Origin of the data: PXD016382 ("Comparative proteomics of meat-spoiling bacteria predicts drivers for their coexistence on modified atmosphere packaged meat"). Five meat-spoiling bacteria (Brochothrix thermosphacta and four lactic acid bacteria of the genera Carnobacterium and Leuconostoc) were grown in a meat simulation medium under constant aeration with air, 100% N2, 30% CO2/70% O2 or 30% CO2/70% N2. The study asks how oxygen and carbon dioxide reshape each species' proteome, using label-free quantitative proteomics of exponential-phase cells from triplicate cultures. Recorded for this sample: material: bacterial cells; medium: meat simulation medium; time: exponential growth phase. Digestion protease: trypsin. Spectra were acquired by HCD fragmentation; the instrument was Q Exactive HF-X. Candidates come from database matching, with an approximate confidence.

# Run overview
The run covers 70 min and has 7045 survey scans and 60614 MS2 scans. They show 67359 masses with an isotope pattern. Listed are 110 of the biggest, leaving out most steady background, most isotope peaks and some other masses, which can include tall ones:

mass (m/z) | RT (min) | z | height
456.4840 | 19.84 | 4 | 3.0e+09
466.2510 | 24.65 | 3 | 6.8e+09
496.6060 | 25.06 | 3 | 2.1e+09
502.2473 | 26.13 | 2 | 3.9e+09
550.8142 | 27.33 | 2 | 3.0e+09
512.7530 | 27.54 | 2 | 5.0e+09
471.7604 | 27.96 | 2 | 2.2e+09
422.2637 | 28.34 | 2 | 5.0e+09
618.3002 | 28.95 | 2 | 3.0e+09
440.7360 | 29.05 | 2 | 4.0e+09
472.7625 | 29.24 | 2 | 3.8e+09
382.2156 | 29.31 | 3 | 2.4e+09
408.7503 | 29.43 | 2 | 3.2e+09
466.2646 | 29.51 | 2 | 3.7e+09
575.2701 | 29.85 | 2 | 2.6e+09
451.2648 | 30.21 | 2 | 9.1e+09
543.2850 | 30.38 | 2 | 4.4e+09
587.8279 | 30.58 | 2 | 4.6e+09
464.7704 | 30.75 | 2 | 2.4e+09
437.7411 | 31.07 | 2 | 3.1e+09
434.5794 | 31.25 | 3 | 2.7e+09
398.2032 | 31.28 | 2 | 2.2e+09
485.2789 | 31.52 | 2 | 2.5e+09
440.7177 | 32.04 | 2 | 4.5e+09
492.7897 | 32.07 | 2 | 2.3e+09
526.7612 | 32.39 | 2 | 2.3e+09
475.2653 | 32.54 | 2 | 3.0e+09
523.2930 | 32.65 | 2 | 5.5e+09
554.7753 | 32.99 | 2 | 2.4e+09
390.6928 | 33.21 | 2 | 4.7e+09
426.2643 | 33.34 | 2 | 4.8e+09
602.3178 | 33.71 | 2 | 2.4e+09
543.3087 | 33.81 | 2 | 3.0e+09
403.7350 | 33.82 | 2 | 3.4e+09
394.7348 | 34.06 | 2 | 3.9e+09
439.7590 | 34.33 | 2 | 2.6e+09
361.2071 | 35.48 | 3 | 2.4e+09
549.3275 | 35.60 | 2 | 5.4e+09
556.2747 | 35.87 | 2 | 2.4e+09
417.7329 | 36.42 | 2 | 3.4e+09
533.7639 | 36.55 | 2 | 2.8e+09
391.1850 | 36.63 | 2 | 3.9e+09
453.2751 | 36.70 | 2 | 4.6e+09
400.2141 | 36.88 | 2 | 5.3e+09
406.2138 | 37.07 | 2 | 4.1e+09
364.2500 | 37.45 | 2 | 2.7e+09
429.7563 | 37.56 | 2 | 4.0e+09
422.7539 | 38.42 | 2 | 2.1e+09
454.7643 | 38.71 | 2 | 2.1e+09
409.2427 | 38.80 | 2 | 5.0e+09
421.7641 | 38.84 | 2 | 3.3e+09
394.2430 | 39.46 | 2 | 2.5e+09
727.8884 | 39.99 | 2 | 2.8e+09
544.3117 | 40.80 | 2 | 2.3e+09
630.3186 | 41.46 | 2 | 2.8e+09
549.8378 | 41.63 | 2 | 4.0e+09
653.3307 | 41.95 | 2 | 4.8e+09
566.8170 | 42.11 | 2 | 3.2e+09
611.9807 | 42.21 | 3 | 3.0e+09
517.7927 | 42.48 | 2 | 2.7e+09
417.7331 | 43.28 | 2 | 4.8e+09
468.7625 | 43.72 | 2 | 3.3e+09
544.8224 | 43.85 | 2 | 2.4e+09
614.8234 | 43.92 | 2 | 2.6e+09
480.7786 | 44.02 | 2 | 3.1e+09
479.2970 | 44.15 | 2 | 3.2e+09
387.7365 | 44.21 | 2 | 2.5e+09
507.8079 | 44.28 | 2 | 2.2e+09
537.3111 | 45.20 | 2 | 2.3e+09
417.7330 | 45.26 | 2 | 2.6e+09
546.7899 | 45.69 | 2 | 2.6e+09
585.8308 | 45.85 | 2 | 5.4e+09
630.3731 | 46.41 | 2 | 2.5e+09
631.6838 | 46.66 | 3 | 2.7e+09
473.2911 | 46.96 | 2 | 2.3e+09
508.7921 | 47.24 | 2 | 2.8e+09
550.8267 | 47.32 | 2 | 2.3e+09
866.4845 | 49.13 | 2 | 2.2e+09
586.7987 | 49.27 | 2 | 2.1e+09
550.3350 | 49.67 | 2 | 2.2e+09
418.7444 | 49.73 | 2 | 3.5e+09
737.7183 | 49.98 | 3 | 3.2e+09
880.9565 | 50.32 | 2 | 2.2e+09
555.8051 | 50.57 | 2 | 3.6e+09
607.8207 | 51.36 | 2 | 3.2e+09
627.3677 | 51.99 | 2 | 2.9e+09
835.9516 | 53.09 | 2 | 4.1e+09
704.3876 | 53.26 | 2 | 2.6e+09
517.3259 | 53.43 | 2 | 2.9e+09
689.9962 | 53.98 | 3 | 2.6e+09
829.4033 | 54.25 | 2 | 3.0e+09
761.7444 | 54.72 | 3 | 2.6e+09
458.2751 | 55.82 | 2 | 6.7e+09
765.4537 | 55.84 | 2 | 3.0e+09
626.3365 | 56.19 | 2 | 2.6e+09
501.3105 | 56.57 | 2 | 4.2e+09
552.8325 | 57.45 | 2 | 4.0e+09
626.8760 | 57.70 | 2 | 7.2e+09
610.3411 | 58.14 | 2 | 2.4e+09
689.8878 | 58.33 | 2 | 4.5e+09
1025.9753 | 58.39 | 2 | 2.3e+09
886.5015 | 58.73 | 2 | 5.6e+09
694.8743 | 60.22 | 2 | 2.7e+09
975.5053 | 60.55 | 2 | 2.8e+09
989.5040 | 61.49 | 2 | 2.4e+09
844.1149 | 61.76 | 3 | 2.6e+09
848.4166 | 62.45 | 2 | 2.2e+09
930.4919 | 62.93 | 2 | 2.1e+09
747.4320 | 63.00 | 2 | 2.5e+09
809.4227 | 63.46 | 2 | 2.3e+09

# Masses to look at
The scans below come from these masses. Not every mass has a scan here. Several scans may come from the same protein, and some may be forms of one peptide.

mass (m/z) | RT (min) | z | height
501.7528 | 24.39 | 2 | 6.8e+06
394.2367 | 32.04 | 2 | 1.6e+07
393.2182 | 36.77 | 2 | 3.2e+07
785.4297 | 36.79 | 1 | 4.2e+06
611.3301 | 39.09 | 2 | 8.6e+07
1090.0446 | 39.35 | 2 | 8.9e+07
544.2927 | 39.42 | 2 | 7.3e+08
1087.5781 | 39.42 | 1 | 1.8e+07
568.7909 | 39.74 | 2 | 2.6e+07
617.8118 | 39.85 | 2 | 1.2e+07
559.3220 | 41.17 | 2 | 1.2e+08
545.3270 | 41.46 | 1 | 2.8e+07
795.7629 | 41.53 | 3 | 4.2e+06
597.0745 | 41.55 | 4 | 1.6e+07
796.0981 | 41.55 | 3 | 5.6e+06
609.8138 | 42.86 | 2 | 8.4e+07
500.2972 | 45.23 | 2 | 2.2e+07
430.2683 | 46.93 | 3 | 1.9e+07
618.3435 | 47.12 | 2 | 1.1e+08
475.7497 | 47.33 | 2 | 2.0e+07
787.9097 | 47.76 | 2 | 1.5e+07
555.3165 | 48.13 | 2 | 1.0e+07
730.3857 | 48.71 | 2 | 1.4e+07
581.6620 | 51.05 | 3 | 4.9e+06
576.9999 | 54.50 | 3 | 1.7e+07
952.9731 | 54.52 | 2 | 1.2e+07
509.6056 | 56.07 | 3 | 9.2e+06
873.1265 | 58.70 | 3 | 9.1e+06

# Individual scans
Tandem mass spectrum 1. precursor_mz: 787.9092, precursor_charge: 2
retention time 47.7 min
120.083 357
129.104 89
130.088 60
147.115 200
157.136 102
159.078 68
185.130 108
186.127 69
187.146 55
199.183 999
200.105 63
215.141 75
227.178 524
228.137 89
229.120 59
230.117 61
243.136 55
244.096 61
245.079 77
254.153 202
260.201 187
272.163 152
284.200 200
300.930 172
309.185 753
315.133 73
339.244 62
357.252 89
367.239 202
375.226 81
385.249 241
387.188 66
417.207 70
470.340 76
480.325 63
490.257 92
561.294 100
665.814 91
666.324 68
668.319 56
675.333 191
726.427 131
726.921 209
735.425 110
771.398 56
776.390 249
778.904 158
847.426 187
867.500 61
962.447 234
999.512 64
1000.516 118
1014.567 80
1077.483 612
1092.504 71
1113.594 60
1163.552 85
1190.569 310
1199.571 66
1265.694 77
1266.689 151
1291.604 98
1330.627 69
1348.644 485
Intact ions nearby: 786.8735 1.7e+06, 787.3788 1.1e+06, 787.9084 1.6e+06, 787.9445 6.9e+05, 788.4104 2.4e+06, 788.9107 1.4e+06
Candidate: LLGTLDDATNADDLK (0.99)
Protein: Rqc2 homolog RqcH (rqcH, A0A9Q3SW77)
Fragment matches:
  199.183 a2+
  1077.483 y10+
  227.178 b2+
  1348.644 y13+
  1190.569 y11+
  776.390 y7+
  385.249 b4+
  962.447 y9+
  254.153 internal LGT-H2O
  367.239 b4-H2O+
  147.115 y1+
  284.200 b3+
  675.333 y6+
  260.201 y2+
  847.426 y8+
  778.904 prec-H2O++
  272.163 internal LGT
  561.294 y5+
  490.257 y4+
  665.814 y13-H2O++
  357.252 a4+
  129.104 y1-H2O+
  375.226 y3+
  215.141 internal TL
  1330.627 y13-H2O+
  159.078 internal GT
  480.325 b5-H2O+
  130.088 y1-NH3+
  229.120 internal LD
  187.146 internal TL-CO

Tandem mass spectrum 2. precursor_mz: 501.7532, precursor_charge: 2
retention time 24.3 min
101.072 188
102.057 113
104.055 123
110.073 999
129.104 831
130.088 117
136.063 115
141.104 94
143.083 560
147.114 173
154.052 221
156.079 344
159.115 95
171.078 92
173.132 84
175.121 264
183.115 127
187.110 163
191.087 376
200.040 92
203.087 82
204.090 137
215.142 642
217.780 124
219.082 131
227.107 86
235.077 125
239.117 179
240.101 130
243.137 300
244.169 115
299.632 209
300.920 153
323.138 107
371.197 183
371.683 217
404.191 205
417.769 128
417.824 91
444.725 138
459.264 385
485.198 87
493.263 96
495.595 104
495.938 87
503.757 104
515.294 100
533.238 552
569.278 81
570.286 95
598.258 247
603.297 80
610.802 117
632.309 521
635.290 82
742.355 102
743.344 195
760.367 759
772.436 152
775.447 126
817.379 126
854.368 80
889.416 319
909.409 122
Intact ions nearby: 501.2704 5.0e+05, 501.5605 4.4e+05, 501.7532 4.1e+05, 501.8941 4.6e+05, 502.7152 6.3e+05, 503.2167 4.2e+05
Candidate: IEQVENDR (0.99)
Protein: Rqc2 homolog RqcH (rqcH, A0A9Q3SW77)
Fragment matches:
  760.367 y6+
  215.142 a2+
  533.238 y4+
  632.309 y5+
  889.416 y7+
  243.137 b2+
  175.121 y1+
  371.683 y6-H2O++
  404.191 y3+
  743.344 y6-NH3+
  101.072 imm Q
  371.197 b3+
  102.057 imm E
  742.355 y6-H2O+

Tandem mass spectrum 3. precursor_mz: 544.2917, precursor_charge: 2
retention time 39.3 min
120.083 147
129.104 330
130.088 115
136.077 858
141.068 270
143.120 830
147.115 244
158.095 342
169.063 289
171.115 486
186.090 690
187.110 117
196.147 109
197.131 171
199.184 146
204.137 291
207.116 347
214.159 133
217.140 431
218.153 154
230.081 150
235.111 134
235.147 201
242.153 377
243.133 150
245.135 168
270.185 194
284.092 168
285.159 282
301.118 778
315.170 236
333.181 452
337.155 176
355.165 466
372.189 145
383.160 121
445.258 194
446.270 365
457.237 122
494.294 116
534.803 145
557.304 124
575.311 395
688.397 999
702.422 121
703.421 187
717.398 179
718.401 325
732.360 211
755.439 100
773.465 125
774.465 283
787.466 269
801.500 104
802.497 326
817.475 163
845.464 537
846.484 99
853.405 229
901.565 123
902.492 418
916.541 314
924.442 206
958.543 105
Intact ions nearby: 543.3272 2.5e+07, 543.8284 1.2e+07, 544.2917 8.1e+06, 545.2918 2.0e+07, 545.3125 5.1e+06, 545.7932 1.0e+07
Candidate: ANDVIEIEGK (0.99)
Protein: Translation initiation factor IF-1 (infA, A0A9Q3SXD5)
Fragment matches:
  688.397 y6+
  301.118 b3+
  186.090 b2+
  333.181 y3+
  902.492 y8+
  575.311 y5+
  446.270 y4+
  158.095 a2+
  129.104 y1-H2O+
  204.137 y2+
  169.063 b2-NH3+
  787.466 y7+
  147.115 y1+
  315.170 y3-H2O+
  924.442 b9-NH3+
  284.092 b3-NH3+
  557.304 y5-H2O+
  457.237 internal DVIE
  383.160 b4-NH3+
  187.110 y2-NH3+
  130.088 y1-NH3+

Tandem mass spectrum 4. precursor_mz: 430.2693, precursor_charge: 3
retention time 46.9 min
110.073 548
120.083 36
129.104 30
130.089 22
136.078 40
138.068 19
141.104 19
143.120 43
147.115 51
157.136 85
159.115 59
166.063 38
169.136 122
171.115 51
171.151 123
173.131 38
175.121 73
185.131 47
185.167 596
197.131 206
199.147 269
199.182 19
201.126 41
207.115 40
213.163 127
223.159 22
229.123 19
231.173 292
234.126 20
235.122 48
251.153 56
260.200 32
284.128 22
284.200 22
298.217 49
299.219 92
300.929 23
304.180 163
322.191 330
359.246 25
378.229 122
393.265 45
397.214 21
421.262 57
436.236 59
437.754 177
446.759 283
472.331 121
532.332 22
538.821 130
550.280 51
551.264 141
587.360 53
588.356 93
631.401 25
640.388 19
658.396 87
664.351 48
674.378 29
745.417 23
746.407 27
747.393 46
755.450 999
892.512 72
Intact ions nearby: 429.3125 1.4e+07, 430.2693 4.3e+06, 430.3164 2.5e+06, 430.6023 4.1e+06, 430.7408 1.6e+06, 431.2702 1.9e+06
Candidate: LVAIHPADIIAR (0.99)
Protein: Probable peptidoglycan glycosyltransferase FtsW (C122C_1938, A0ABM9UZD9)
Fragment matches:
  755.450 y7+
  185.167 a2+
  110.073 imm H
  322.191 internal AIH
  446.759 y8++
  437.754 y8-H2O++
  538.821 y10++
  213.163 b2+
  378.229 y7++
  472.331 y4+
  588.356 y11++
  658.396 y6+
  157.136 internal AI-CO
  175.121 y1+
  892.512 y8+
  421.262 internal VAIH
  251.153 internal IH
  587.360 y5+
  171.115 internal VA
  298.217 internal IIA
  235.122 internal HP
  185.131 internal AI
  143.120 internal VA-CO
  201.126 internal DI-CO
  359.246 y3+
  631.401 b6+
  223.159 internal IH-CO
  284.200 b3+
  284.128 internal PAD
  397.214 internal PADI
  229.123 internal DI
  640.388 y6-H2O+

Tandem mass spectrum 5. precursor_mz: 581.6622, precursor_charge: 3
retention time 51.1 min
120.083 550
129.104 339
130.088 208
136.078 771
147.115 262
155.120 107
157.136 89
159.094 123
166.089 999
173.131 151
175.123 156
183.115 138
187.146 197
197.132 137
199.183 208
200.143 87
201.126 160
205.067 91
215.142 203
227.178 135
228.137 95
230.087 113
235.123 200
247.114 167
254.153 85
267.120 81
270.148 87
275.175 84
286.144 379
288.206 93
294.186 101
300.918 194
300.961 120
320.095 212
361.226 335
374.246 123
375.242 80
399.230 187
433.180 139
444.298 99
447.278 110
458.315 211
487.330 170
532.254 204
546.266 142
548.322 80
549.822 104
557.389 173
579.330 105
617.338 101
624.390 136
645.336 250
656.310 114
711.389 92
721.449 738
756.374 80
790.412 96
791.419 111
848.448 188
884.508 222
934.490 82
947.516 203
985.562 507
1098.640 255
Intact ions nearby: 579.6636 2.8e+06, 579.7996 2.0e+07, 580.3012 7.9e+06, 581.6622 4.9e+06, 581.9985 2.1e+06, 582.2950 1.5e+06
Candidate: VM(+15.99)GDLLITYPHLVQK (0.99)
Protein: Rqc2 homolog RqcH (rqcH, A0A9Q3SW77)
Fragment matches:
  136.078 imm Y
  721.449 y6+
  985.562 y8+
  286.144 internal GDL
  129.104 y1-H2O+
  361.226 y6++
  147.115 y1+
  1098.640 y9+
  645.336 b6+
  884.508 y7+
  320.095 internal M(+15.99)GD
  130.088 y1-NH3+
  532.254 b5+
  399.230 internal GDLL
  487.330 y4+
  247.114 b2+
  433.180 internal M(+15.99)GDL
  183.115 b2-CH4SO+
  624.390 y5+
  374.246 y3+
  447.278 internal PHLV
  549.822 y9++
  617.338 a6+
  275.175 y2+

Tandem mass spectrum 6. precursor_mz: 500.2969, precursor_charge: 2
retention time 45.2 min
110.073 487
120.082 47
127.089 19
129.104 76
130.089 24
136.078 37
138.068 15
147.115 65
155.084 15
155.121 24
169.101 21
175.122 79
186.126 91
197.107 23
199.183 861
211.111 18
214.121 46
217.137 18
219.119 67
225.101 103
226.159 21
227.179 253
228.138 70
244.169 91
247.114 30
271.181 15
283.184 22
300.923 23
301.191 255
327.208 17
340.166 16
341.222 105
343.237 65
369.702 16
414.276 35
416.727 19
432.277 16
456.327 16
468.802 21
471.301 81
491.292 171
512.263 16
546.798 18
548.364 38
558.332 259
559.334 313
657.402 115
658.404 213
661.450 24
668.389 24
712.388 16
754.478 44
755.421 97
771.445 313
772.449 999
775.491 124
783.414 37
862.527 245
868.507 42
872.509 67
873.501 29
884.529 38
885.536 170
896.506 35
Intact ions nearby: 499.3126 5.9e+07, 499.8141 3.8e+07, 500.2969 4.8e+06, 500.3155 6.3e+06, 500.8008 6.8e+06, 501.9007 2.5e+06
Candidate: HSNLFLIR (0.99)
Protein: Rqc2 homolog RqcH (rqcH, A0A9Q3SW77)
Fragment matches:
  110.073 imm H
  862.527 y7+
  491.292 prec-H2O++
  775.491 y6+
  225.101 b2+
  175.122 y1+
  120.082 imm F
  548.364 y4+
  661.450 y5+
  197.107 a2+
  712.388 b6+
  271.181 y2-NH3+
Probably co-isolated: LLNVSGIGPK [z=2] - y1+ 147.115, b2+ 227.179, y2+ 244.169, y3+ 301.191, b3+ 341.222, y4+ 414.276, y5+ 471.301, y6+ 558.332, y7+ 657.402, y8+ 771.445, y9+ 884.529

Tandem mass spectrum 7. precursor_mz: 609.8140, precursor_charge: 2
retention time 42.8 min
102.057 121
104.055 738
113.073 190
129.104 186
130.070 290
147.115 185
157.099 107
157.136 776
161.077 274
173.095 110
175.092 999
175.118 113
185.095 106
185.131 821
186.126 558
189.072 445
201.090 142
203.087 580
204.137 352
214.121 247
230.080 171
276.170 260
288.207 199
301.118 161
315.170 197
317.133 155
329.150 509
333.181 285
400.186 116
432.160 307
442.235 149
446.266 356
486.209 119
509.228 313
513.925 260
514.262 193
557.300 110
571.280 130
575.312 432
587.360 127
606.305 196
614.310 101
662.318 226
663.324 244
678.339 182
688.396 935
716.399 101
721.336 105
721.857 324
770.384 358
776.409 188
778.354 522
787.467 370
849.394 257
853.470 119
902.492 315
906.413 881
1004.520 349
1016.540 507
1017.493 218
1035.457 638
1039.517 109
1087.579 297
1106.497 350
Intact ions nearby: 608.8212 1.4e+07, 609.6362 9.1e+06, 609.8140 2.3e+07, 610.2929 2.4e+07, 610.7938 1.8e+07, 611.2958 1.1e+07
Against scan 3, the neutral mass is about 131.04 Da heavier. Shared peaks include scan 3's y1+, y2+, y3+, y4+, y5+, y6+, y7+ and y8+. Moved by the same mass: that scan's b2+ to 317.133 (b3+ here), b3+ to 432.160 (b4+ here).
Candidate: MANDVIEIEGK (0.99)
Protein: Translation initiation factor IF-1 (infA, A0A9Q3SXD5)
Fragment matches:
  175.092 a2+
  688.396 y6+
  104.055 imm M
  203.087 b2+
  186.126 y2-H2O+
  329.150 internal NDV
  1016.540 y9+
  575.312 y5+
  787.467 y7+
  446.266 y4+
  204.137 y2+
  902.492 y8+
  432.160 b4+
  1087.579 y10+
  333.181 y3+
  315.170 y3-H2O+
  129.104 y1-H2O+
  147.115 y1+
  301.118 internal AND
  317.133 b3+
  442.235 internal NDVI
  102.057 imm E
  400.186 internal ANDV
  557.300 y5-H2O+

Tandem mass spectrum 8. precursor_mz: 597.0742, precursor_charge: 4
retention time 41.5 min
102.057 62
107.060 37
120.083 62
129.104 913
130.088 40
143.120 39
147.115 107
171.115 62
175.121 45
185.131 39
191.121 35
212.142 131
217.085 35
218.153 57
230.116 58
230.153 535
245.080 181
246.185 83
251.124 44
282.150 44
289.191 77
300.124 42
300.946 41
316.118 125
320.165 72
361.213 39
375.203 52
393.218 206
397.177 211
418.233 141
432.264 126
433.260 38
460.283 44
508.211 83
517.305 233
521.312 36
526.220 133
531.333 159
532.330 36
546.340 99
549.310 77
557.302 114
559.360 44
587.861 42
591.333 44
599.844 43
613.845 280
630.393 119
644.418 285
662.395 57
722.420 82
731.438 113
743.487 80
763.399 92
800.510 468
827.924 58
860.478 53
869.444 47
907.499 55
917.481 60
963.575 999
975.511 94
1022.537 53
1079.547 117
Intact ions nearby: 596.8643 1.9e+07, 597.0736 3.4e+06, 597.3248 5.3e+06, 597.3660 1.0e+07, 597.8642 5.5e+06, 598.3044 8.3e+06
Candidate: IPGSHVIIHSANPSDETLVEAAK (0.99)
Protein: Rqc2 homolog RqcH (rqcH, A0A9Q3SW77)
Fragment matches:
  129.104 y1-H2O+
  613.845 b12++
  517.305 y5+
  418.233 y4+
  630.393 y6+
  1079.547 y21-NH3++
  731.438 y7+
  147.115 y1+
  975.511 y9+
  763.399 b15++
  289.191 y3+
  102.057 imm E
  827.924 b16++
  218.153 y2+
  860.478 y8+
  869.444 b17-H2O++
  591.333 b6+
  300.124 internal PSD
  130.088 y1-NH3+
Probably co-isolated: TKYGVLVGSIR [z=2] - y1+ 175.121, b2+ 230.153, b3+ 393.218, y4+ 432.264, y5+ 531.333, b5+ 549.310, y6+ 644.418, b6+ 662.395, y7+ 743.487, y8+ 800.510, y9+ 963.575

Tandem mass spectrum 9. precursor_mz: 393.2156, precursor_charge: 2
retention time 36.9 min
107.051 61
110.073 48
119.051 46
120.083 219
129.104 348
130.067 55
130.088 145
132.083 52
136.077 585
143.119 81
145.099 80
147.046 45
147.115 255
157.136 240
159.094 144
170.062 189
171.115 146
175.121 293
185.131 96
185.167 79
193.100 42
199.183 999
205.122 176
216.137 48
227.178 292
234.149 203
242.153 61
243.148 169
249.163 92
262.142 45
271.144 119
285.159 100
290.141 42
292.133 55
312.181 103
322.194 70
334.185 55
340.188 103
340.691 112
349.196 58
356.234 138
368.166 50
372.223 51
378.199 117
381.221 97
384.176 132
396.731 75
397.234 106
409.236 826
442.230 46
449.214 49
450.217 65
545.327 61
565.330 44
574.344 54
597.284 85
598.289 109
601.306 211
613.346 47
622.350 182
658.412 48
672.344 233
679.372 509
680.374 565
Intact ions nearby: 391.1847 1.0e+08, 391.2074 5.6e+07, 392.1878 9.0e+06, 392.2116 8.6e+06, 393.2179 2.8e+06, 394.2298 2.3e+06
Candidate: LAGYFSK (0.90)
Protein: Rqc2 homolog RqcH (rqcH, A0A9Q3SW77)
Fragment matches:
  136.077 imm Y
  129.104 y1-H2O+
  147.115 y1+
  157.136 a2+
  672.344 y6+
  120.083 imm F
  601.306 y5+
  234.149 y2+
  130.088 y1-NH3+
  381.221 y3+
  185.131 b2+
  242.153 b3+
  292.133 internal AGY
  368.166 internal GYF
  216.137 y2-H2O+

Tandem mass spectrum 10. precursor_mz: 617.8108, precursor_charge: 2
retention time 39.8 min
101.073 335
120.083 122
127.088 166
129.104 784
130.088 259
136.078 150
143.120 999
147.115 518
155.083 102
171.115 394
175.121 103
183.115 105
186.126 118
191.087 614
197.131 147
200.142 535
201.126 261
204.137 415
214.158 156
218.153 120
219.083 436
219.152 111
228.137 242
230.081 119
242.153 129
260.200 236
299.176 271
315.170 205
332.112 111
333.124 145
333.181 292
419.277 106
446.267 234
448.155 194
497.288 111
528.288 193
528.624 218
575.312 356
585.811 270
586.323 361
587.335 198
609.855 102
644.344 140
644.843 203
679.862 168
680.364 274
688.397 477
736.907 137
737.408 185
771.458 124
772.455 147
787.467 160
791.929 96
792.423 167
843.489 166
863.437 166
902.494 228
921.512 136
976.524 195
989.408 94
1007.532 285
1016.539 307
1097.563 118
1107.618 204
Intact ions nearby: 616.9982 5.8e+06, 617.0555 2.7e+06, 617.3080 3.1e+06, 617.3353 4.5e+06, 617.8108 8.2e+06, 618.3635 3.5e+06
Compared with scan 7, the neutral mass is about 15.99 Da heavier. The peaks in common include scan 7's y2+, y3+, y4+, y5+, y6+, y7+, y8+ and y9+. Shifted by that mass: that scan's b2+ to 219.083, b3+ to 333.124, b4+ to 448.155.
Candidate: M(+15.99)ANDVIEIEGK (0.99)
Protein: Translation initiation factor IF-1 (infA, A0A9Q3SXD5)
Fragment matches:
  129.104 y1-H2O+
  191.087 a2+
  147.115 y1+
  688.397 y6+
  219.083 b2+
  204.137 y2+
  575.312 y5+
  1016.539 y9+
  333.181 y3+
  585.811 prec-CH4SO++
  130.088 y1-NH3+
  446.267 y4+
  902.494 y8+
  315.170 y3-H2O+
  448.155 b4+
  787.467 y7+
  333.124 b3+
  186.126 y2-H2O+
  155.083 b2-CH4SO+
Probably co-isolated: KSVNEAYAILK [z=2] - y2+ 260.200, b8+ 863.437, y8+ 921.512, b9+ 976.524, y10+ 1107.618

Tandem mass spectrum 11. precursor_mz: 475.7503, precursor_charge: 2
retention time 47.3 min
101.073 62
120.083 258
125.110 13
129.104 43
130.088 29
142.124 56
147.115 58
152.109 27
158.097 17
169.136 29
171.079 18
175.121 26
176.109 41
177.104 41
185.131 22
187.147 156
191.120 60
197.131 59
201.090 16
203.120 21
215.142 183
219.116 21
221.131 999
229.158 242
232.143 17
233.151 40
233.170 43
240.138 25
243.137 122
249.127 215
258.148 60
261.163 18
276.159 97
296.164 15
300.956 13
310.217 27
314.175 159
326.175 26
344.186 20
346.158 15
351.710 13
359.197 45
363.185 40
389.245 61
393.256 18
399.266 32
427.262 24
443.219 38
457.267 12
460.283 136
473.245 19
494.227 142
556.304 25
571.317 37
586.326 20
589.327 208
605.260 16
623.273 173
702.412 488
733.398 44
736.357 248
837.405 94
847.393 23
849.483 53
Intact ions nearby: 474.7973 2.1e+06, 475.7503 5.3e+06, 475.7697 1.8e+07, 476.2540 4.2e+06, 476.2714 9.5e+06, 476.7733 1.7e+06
Candidate: LTLEMMGR (0.99)
Protein: Rqc2 homolog RqcH (rqcH, A0A9Q3SW77)
Fragment matches:
  736.357 y6+
  215.142 b2+
  623.273 y5+
  187.147 a2+
  494.227 y4+
  837.405 y7+
  197.131 b2-H2O+
  363.185 y3+
  310.217 b3-H2O+
  175.121 y1+
  326.175 internal TLE-H2O
  344.186 internal TLE
  232.143 y2+
  158.097 y1-NH3+
  605.260 y5-H2O+
  346.158 y3-NH3+
  457.267 b4+
Probably co-isolated: TFIEALEK [z=2] - y1+ 147.115, b2+ 249.127, y2+ 276.159, y3+ 389.245, y4+ 460.283, y5+ 589.327, y6+ 702.412, y7+ 849.483

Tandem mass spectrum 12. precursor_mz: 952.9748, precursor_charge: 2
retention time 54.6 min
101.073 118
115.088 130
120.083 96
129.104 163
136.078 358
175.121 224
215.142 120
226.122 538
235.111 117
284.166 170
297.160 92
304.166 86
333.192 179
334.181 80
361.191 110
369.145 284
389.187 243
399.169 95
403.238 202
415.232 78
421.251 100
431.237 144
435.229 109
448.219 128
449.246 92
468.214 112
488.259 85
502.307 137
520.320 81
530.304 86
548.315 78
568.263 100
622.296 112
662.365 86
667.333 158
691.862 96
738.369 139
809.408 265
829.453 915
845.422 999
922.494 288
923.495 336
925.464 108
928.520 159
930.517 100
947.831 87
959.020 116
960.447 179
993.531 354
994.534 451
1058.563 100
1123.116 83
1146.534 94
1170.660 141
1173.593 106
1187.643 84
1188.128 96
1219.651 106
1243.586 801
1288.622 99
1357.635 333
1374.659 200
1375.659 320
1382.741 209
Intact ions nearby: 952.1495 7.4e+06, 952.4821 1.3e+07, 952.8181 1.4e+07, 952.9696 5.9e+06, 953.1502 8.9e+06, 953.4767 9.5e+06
Candidate: LTSFVNPWDPNSVDASR (0.99)
Protein: Probable peptidoglycan glycosyltransferase FtsW (C122C_1938, A0ABM9UZD9)
Fragment matches:
  845.422 y8+
  1243.586 y11+
  1357.635 y12+
  175.121 y1+
  960.447 y9+
  333.192 y3+
  284.166 b3-H2O+
  431.237 b4-H2O+
  448.219 y4+
  215.142 b2+
  622.296 y11++
  361.191 internal FVN
  435.229 internal TSFV
  421.251 a4+
  120.083 imm F
  399.169 internal PWD
  1146.534 y10+
  449.246 b4+
  662.365 b6+
  530.304 b5-H2O+
  520.320 a5+
  334.181 internal SFV
  548.315 b5+
Probably co-isolated: DIAMHVAAIAPQYVSDDEVPTEVVER [z=3] - y2+ 304.166, y3+ 403.238, y4+ 502.307, b5+ 568.263, b6+ 667.333, b7+ 738.369, b8+ 809.408, y7+ 829.453, b9+ 922.494, y8+ 928.520, b10+ 993.531, y12+ 1374.659

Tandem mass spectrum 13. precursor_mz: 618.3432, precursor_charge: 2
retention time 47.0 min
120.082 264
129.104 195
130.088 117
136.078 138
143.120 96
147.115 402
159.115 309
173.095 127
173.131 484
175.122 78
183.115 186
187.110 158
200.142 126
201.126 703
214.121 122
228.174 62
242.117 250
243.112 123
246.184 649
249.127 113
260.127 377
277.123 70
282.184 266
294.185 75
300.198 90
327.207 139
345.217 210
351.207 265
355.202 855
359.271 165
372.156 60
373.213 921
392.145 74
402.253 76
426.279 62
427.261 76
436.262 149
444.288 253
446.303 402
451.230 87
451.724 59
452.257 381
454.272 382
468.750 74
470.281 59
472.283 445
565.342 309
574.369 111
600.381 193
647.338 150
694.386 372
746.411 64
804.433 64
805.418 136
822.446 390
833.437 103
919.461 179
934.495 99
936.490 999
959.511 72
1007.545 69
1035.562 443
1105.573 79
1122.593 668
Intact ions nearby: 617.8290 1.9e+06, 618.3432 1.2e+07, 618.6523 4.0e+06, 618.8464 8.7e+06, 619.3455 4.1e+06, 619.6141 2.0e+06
Candidate: ISVNQELTGFK (0.99)
Protein: Cysteine desulfurase (C122C_1799, A0A9Q3SZL9)
Fragment matches:
  936.490 y8+
  201.126 b2+
  1122.593 y10+
  173.131 a2+
  1035.562 y9+
  147.115 y1+
  822.446 y7+
  452.257 y4+
  694.386 y6+
  159.115 internal SV-CO
  565.342 y5+
  282.184 b3-H2O+
  351.207 y3+
  120.082 imm F
  129.104 y1-H2O+
  183.115 b2-H2O+
  919.461 y8-NH3+
  187.110 internal SV
  805.418 y7-NH3+
  243.112 internal NQ
  214.121 internal VN
  130.088 y1-NH3+
  300.198 b3+
  1105.573 y10-NH3+
  294.185 y2+
  468.750 y8++
  804.433 y7-H2O+
  372.156 internal NQE

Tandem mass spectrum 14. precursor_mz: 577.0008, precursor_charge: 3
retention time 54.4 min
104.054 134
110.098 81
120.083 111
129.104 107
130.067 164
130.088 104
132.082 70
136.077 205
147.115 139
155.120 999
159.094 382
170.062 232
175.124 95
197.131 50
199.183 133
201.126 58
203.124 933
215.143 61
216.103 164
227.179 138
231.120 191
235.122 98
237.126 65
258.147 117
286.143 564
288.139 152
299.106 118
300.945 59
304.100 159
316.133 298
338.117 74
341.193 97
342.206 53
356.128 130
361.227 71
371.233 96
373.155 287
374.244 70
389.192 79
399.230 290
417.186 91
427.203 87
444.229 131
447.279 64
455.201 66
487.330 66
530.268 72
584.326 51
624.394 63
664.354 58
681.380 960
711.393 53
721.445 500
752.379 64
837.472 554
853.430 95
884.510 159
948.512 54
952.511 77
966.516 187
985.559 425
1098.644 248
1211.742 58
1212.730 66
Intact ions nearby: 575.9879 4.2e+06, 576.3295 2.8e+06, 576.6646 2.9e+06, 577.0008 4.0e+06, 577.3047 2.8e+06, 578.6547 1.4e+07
Candidate: VMGDLLITYPHLVQK picked at isotope +2 (0.99)
Protein: Rqc2 homolog RqcH (rqcH, A0A9Q3SW77)
Fragment matches:
  203.124 a2+
  286.143 internal GDL
  721.445 y6+
  985.559 y8+
  399.230 internal GDLL
  1098.644 y9+
  136.077 imm Y
  231.120 b2+
  884.510 y7+
  304.100 internal MGD
  288.139 b3+
  147.115 y1+
  104.054 imm M
  258.147 y2-NH3+
  129.104 y1-H2O+
  130.088 y1-NH3+
  417.186 internal MGDL
  361.227 y6++
  374.244 y3+
  487.330 y4+
  447.279 internal PHLV
  624.394 y5+
  342.206 internal DLL

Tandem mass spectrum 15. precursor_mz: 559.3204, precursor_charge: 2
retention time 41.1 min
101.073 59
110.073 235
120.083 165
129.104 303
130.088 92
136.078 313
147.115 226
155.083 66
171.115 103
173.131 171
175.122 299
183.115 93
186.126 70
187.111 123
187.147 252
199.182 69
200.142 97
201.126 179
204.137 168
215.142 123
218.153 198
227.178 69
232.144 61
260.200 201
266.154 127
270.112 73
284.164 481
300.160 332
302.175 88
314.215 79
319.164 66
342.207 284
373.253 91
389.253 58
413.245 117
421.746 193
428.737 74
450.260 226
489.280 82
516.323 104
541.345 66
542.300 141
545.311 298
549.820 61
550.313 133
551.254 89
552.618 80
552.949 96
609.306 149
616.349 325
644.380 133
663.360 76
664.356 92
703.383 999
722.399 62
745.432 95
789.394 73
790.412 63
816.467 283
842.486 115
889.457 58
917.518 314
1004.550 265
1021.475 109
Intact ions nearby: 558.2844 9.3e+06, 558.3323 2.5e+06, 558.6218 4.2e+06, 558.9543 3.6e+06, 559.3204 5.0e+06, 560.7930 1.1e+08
Candidate: ISTLSAGDVVR (0.99)
Protein: Cysteine desulfurase (C122C_1799, A0A9Q3SZL9)
Fragment matches:
  703.383 y7+
  284.164 b3-H2O+
  616.349 y6+
  917.518 y9+
  175.122 y1+
  545.311 y5+
  816.467 y8+
  1004.550 y10+
  187.147 internal TL-CO
  450.260 y9-H2O++
  201.126 b2+
  173.131 a2+
  550.313 prec-H2O++
  215.142 internal TL
  183.115 b2-H2O+
  302.175 b3+

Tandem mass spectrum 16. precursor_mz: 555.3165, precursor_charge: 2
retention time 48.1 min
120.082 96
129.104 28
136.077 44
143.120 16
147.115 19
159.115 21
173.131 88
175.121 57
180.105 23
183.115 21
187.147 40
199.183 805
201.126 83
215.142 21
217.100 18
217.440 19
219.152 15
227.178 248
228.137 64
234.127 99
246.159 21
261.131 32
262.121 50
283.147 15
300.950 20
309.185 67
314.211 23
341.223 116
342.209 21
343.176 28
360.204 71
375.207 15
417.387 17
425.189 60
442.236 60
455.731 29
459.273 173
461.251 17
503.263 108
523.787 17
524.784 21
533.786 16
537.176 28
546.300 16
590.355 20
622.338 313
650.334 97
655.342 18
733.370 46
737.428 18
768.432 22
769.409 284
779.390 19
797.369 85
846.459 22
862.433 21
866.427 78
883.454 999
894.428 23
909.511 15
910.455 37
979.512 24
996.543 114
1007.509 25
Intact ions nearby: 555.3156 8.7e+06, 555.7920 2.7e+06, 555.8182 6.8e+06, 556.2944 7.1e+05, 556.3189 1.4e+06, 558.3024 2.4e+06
Candidate: IINFYVNAR (0.99)
Protein: Rqc2 homolog RqcH (rqcH, A0A9Q3SW77)
Fragment matches:
  883.454 y7+
  199.183 a2+
  622.338 y5+
  769.409 y6+
  227.178 b2+
  459.273 y4+
  341.223 b3+
  996.543 y8+
  234.127 internal NF-CO
  120.082 imm F
  866.427 y7-NH3+
  360.204 y3+
  228.137 internal IN
  425.189 internal NFY
  175.121 y1+
  262.121 internal NF
  136.077 imm Y
  343.176 y3-NH3+
  979.512 y8-NH3+
  846.459 b7-H2O+
  246.159 y2+
  375.207 internal INF

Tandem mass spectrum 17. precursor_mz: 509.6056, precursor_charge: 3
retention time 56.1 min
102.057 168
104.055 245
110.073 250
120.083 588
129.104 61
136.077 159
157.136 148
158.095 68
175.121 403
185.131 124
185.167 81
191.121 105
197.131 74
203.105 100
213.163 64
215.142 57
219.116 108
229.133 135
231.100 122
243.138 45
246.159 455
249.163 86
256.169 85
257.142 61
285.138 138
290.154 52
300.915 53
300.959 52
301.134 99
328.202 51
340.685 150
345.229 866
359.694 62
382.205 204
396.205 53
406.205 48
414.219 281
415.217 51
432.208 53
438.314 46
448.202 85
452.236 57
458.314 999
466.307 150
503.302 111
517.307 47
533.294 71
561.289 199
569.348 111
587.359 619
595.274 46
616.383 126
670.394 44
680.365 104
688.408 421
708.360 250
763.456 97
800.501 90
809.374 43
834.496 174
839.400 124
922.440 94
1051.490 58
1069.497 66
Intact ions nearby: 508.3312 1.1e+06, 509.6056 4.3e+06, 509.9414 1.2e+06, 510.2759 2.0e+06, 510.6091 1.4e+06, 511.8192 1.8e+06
Candidate: LYHFFMTELVAR (0.99)
Protein: Cysteine desulfurase (C122C_1799, A0A9Q3SZL9)
Fragment matches:
  458.314 y4+
  345.229 y3+
  587.359 y5+
  120.083 imm F
  246.159 y2+
  688.408 y6+
  175.121 y1+
  414.219 b3+
  110.073 imm H
  708.360 b5+
  104.055 imm M
  561.289 b4+
  102.057 imm E
  136.077 imm Y
  285.138 internal HF
  229.133 y2-NH3+
  839.400 b6+
  231.100 internal TE
  569.348 y5-H2O+
  680.365 a5+
  203.105 internal TE-CO
  301.134 internal YH
  922.440 b7-H2O+
  249.163 a2+
  448.202 internal YHF
  185.167 internal LV-CO
  533.294 a4+
  158.095 y1-NH3+
  1069.497 b8+
  213.163 internal LV
  257.142 internal HF-CO
  1051.490 b8-H2O+
  215.142 internal EL-CO
  396.205 b3-H2O+
  432.208 internal HFF
  328.202 y3-NH3+
  595.274 internal YHFF
  243.138 internal EL
  670.394 y6-H2O+

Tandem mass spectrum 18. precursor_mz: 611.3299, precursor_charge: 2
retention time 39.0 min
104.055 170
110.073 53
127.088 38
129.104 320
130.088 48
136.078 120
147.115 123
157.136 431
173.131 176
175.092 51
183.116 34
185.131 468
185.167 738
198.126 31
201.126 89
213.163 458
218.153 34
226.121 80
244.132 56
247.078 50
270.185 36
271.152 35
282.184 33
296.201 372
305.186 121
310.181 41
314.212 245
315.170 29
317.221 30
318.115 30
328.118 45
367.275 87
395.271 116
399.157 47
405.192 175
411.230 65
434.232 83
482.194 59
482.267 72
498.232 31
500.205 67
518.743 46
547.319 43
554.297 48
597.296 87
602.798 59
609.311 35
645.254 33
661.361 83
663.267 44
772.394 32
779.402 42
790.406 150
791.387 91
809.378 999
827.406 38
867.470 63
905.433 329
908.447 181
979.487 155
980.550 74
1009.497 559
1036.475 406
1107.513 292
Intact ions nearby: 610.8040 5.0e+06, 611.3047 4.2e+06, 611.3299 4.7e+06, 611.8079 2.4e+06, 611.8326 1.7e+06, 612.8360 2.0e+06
Candidate: IVTVPDDATYK (0.99)
Protein: Cysteine desulfurase (C122C_1799, A0A9Q3SZL9)
Fragment matches:
  809.378 y7+
  185.167 a2+
  1009.497 y9+
  213.163 b2+
  296.201 b3-H2O+
  129.104 y1-H2O+
  314.212 b3+
  908.447 y8+
  173.131 internal VT-CO
  405.192 y7++
  147.115 y1+
  136.078 imm Y
  395.271 b4-H2O+
  201.126 internal VT
  597.296 y5+
  482.267 y4+
  500.205 internal PDDAT
  411.230 y3+
  130.088 y1-NH3+
  399.157 internal PDDA
  328.118 internal PDD
  663.267 internal PDDATY
  310.181 y2+
  183.116 internal VT-H2O
Probably co-isolated: IAMDENLEGTK [z=2] - b2+ 185.131, y3+ 305.186, y4+ 434.232, y5+ 547.319, y6+ 661.361, y7+ 790.406, y8+ 905.433, y9+ 1036.475, y10+ 1107.513

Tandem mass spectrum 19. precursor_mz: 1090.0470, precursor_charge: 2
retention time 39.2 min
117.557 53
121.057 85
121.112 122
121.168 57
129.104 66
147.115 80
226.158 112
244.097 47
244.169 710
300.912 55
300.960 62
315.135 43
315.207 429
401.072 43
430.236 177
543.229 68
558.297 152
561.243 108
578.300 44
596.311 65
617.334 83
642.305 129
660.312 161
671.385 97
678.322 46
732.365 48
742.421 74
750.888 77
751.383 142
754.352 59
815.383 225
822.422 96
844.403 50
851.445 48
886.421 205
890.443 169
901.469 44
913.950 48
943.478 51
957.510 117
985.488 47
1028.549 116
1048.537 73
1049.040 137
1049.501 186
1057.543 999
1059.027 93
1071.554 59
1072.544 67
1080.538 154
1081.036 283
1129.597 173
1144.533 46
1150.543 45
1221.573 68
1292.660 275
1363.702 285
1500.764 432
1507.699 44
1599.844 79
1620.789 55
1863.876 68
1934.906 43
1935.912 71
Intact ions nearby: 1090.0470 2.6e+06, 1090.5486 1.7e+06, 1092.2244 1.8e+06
Candidate: no peptide assigned

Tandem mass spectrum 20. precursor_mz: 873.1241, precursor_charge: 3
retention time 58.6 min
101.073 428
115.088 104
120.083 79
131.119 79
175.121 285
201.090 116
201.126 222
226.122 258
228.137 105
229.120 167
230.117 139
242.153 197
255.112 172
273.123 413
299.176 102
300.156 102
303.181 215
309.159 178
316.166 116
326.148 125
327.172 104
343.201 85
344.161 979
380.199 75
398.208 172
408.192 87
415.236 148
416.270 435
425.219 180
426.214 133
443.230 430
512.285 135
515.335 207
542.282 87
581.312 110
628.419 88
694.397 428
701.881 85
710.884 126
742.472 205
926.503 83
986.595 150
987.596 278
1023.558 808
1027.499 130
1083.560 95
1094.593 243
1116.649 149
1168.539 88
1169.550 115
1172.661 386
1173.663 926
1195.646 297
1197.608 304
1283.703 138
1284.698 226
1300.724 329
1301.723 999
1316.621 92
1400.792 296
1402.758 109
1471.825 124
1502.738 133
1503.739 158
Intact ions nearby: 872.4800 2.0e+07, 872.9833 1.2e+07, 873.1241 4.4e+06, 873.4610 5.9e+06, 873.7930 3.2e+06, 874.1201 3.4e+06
Candidate: TQITHIPYENPQTAPNFVMFLR (0.99)
Protein: Rqc2 homolog RqcH (rqcH, A0A9Q3SW77)
Fragment matches:
  1023.558 y8+
  101.073 imm Q
  694.397 b6+
  1197.608 b10+
  1195.646 y10+
  175.121 y1+
  1094.593 y9+
  309.159 internal PQT-H2O
  398.208 internal PQTA
  230.117 b2+
  512.285 y8++
  710.884 y12++
  581.312 b5+
  1402.758 y12-H2O+
  327.172 internal PQT
  1083.560 b9+
  542.282 b9++
  701.881 y12-H2O++
  343.201 b3+
  926.503 y7+
  120.083 imm F
Probably co-isolated: GSQAVQGELMNLVLQR [z=2] - b3+ 273.123, y2+ 303.181, b4+ 344.161, y3+ 416.270, b5+ 443.230, y4+ 515.335, y5+ 628.419, y6+ 742.472, y8+ 986.595, y10+ 1172.661, y11+ 1300.724

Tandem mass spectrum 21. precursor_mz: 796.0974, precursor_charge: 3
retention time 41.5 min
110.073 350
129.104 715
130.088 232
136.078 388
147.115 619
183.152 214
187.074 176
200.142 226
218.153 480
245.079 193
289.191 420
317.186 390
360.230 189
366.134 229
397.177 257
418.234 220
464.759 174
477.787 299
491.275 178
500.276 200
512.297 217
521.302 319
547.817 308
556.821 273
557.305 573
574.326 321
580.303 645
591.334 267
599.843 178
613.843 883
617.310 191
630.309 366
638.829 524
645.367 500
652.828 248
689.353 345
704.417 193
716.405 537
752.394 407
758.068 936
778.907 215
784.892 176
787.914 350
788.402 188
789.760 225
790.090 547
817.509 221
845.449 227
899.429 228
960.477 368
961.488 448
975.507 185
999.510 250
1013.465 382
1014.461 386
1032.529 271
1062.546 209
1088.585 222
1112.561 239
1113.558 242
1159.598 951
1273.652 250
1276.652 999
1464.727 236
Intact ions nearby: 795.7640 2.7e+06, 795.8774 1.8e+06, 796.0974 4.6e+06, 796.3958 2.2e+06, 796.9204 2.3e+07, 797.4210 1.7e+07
Candidate: IPGSHVIIHSANPSDETLVEAAK picked at isotope +1 (0.99)
Protein: Rqc2 homolog RqcH (rqcH, A0A9Q3SW77)
Fragment matches:
  1159.598 y11+
  758.068 y22+++
  613.843 b12++
  129.104 y1-H2O+
  580.303 y11++
  147.115 y1+
  790.090 prec-NH3+++
  218.153 y2+
  289.191 y3+
  110.073 imm H
  521.302 b10++
  547.817 b11-H2O++
  477.787 b9++
  556.821 b11++
  591.334 b6+
  1273.652 y12+
  130.088 y1-NH3+
  200.142 y2-H2O+
  789.760 prec-H2O+++
  817.509 b8+
  418.234 y4+
  512.297 b10-H2O++
  183.152 a2+
  1062.546 y10+
  500.276 y5-NH3+
  704.417 b7+
  975.507 y9+
  784.892 y15++

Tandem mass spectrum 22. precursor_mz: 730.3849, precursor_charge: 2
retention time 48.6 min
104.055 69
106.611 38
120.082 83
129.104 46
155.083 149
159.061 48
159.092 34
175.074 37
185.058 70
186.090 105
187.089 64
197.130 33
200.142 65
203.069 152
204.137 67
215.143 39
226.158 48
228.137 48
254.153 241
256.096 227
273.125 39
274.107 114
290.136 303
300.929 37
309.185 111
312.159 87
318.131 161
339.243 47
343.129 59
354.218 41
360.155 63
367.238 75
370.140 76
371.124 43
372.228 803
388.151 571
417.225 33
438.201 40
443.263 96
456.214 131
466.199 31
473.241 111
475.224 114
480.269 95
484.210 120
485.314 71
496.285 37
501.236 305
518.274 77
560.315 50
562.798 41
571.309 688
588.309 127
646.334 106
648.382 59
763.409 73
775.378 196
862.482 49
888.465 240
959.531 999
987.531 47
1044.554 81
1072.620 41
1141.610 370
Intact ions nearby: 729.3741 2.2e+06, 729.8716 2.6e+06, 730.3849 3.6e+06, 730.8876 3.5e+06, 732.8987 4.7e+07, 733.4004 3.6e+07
Candidate: DSANIPVDYLPAGK (0.99)
Protein: Rqc2 homolog RqcH (rqcH, A0A9Q3SW77)
Fragment matches:
  959.531 y9+
  372.228 y4+
  388.151 b4+
  501.236 b5+
  256.096 b3-H2O+
  203.069 b2+
  588.309 internal PVDYL
  484.210 b5-NH3+
  475.224 internal PVDY
  274.107 b3+
  473.241 a5+
  186.090 internal AN
  480.269 y9++
  312.159 internal PVD
  370.140 b4-H2O+
  763.409 y7+
  485.314 y5+
  185.058 b2-H2O+
  204.137 y2+
  200.142 internal NI-CO
  360.155 a4+
  648.382 y6+
  862.482 y8+
  228.137 internal NI
  129.104 y1-H2O+
  371.124 b4-NH3+
  1072.620 y10+
  354.218 y4-H2O+
  273.125 internal SAN
  175.074 a2+
  197.130 internal PV

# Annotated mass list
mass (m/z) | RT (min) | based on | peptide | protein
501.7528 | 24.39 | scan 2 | IEQVENDR | rqcH
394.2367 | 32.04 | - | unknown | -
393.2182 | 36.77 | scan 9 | LAGYFSK | rqcH
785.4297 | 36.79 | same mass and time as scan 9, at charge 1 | LAGYFSK | rqcH
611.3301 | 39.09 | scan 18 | IVTVPDDATYK | Cysteine desulfurase (A0A9Q3SZL9)
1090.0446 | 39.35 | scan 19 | unknown | -
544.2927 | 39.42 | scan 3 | ANDVIEIEGK | infA
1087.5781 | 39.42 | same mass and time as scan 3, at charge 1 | ANDVIEIEGK | infA
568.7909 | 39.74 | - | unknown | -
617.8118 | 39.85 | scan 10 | M(+15.99)ANDVIEIEGK | infA
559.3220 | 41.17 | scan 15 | ISTLSAGDVVR | Cysteine desulfurase (A0A9Q3SZL9)
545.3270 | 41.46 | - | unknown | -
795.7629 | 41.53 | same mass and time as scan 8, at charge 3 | IPGSHVIIHSANPSDETLVEAAK | rqcH
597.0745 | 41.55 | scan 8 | IPGSHVIIHSANPSDETLVEAAK | rqcH
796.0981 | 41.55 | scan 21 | IPGSHVIIHSANPSDETLVEAAK picked at isotope +1 | rqcH
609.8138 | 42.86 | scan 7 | MANDVIEIEGK | infA
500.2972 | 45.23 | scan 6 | HSNLFLIR | rqcH
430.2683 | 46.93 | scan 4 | LVAIHPADIIAR | Probable peptidoglycan glycosyltransferase FtsW (A0ABM9UZD9)
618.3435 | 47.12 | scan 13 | ISVNQELTGFK | Cysteine desulfurase (A0A9Q3SZL9)
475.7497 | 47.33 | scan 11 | LTLEMMGR | rqcH
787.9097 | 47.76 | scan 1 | LLGTLDDATNADDLK | rqcH
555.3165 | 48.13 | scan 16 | IINFYVNAR | rqcH
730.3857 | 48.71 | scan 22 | DSANIPVDYLPAGK | rqcH
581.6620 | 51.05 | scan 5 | VM(+15.99)GDLLITYPHLVQK | rqcH
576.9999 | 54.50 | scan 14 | VMGDLLITYPHLVQK picked at isotope +2 | rqcH
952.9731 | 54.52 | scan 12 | LTSFVNPWDPNSVDASR | Probable peptidoglycan glycosyltransferase FtsW (A0ABM9UZD9)
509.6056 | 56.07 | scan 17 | LYHFFMTELVAR | Cysteine desulfurase (A0A9Q3SZL9)
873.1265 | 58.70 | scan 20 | TQITHIPYENPQTAPNFVMFLR | rqcH

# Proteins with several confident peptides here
- Scans 1, 2, 5, 6, 8, 9, 11, 14, 16, 20, 21 and 22: 10 peptides of Rqc2 homolog RqcH (rqcH, A0A9Q3SW77). These scans cover residues 59-80, 91-107, 118-133, 311-340, 485-514 and 517-530 of its 565 residues.
- Scans 3, 7 and 10: 2 peptides of Translation initiation factor IF-1 (infA, A0A9Q3SXD5). These scans cover residues 1-11 of its 71 residues.
- Scans 4 and 12: 2 peptides of Probable peptidoglycan glycosyltransferase FtsW (C122C_1938, A0ABM9UZD9). These scans cover residues 225-241 and 379-390 of its 394 residues.
- Scans 13, 15, 17 and 18: 4 peptides of Cysteine desulfurase (C122C_1799, A0A9Q3SZL9). These scans cover residues 6-16, 59-80 and 95-106 of its 112 residues.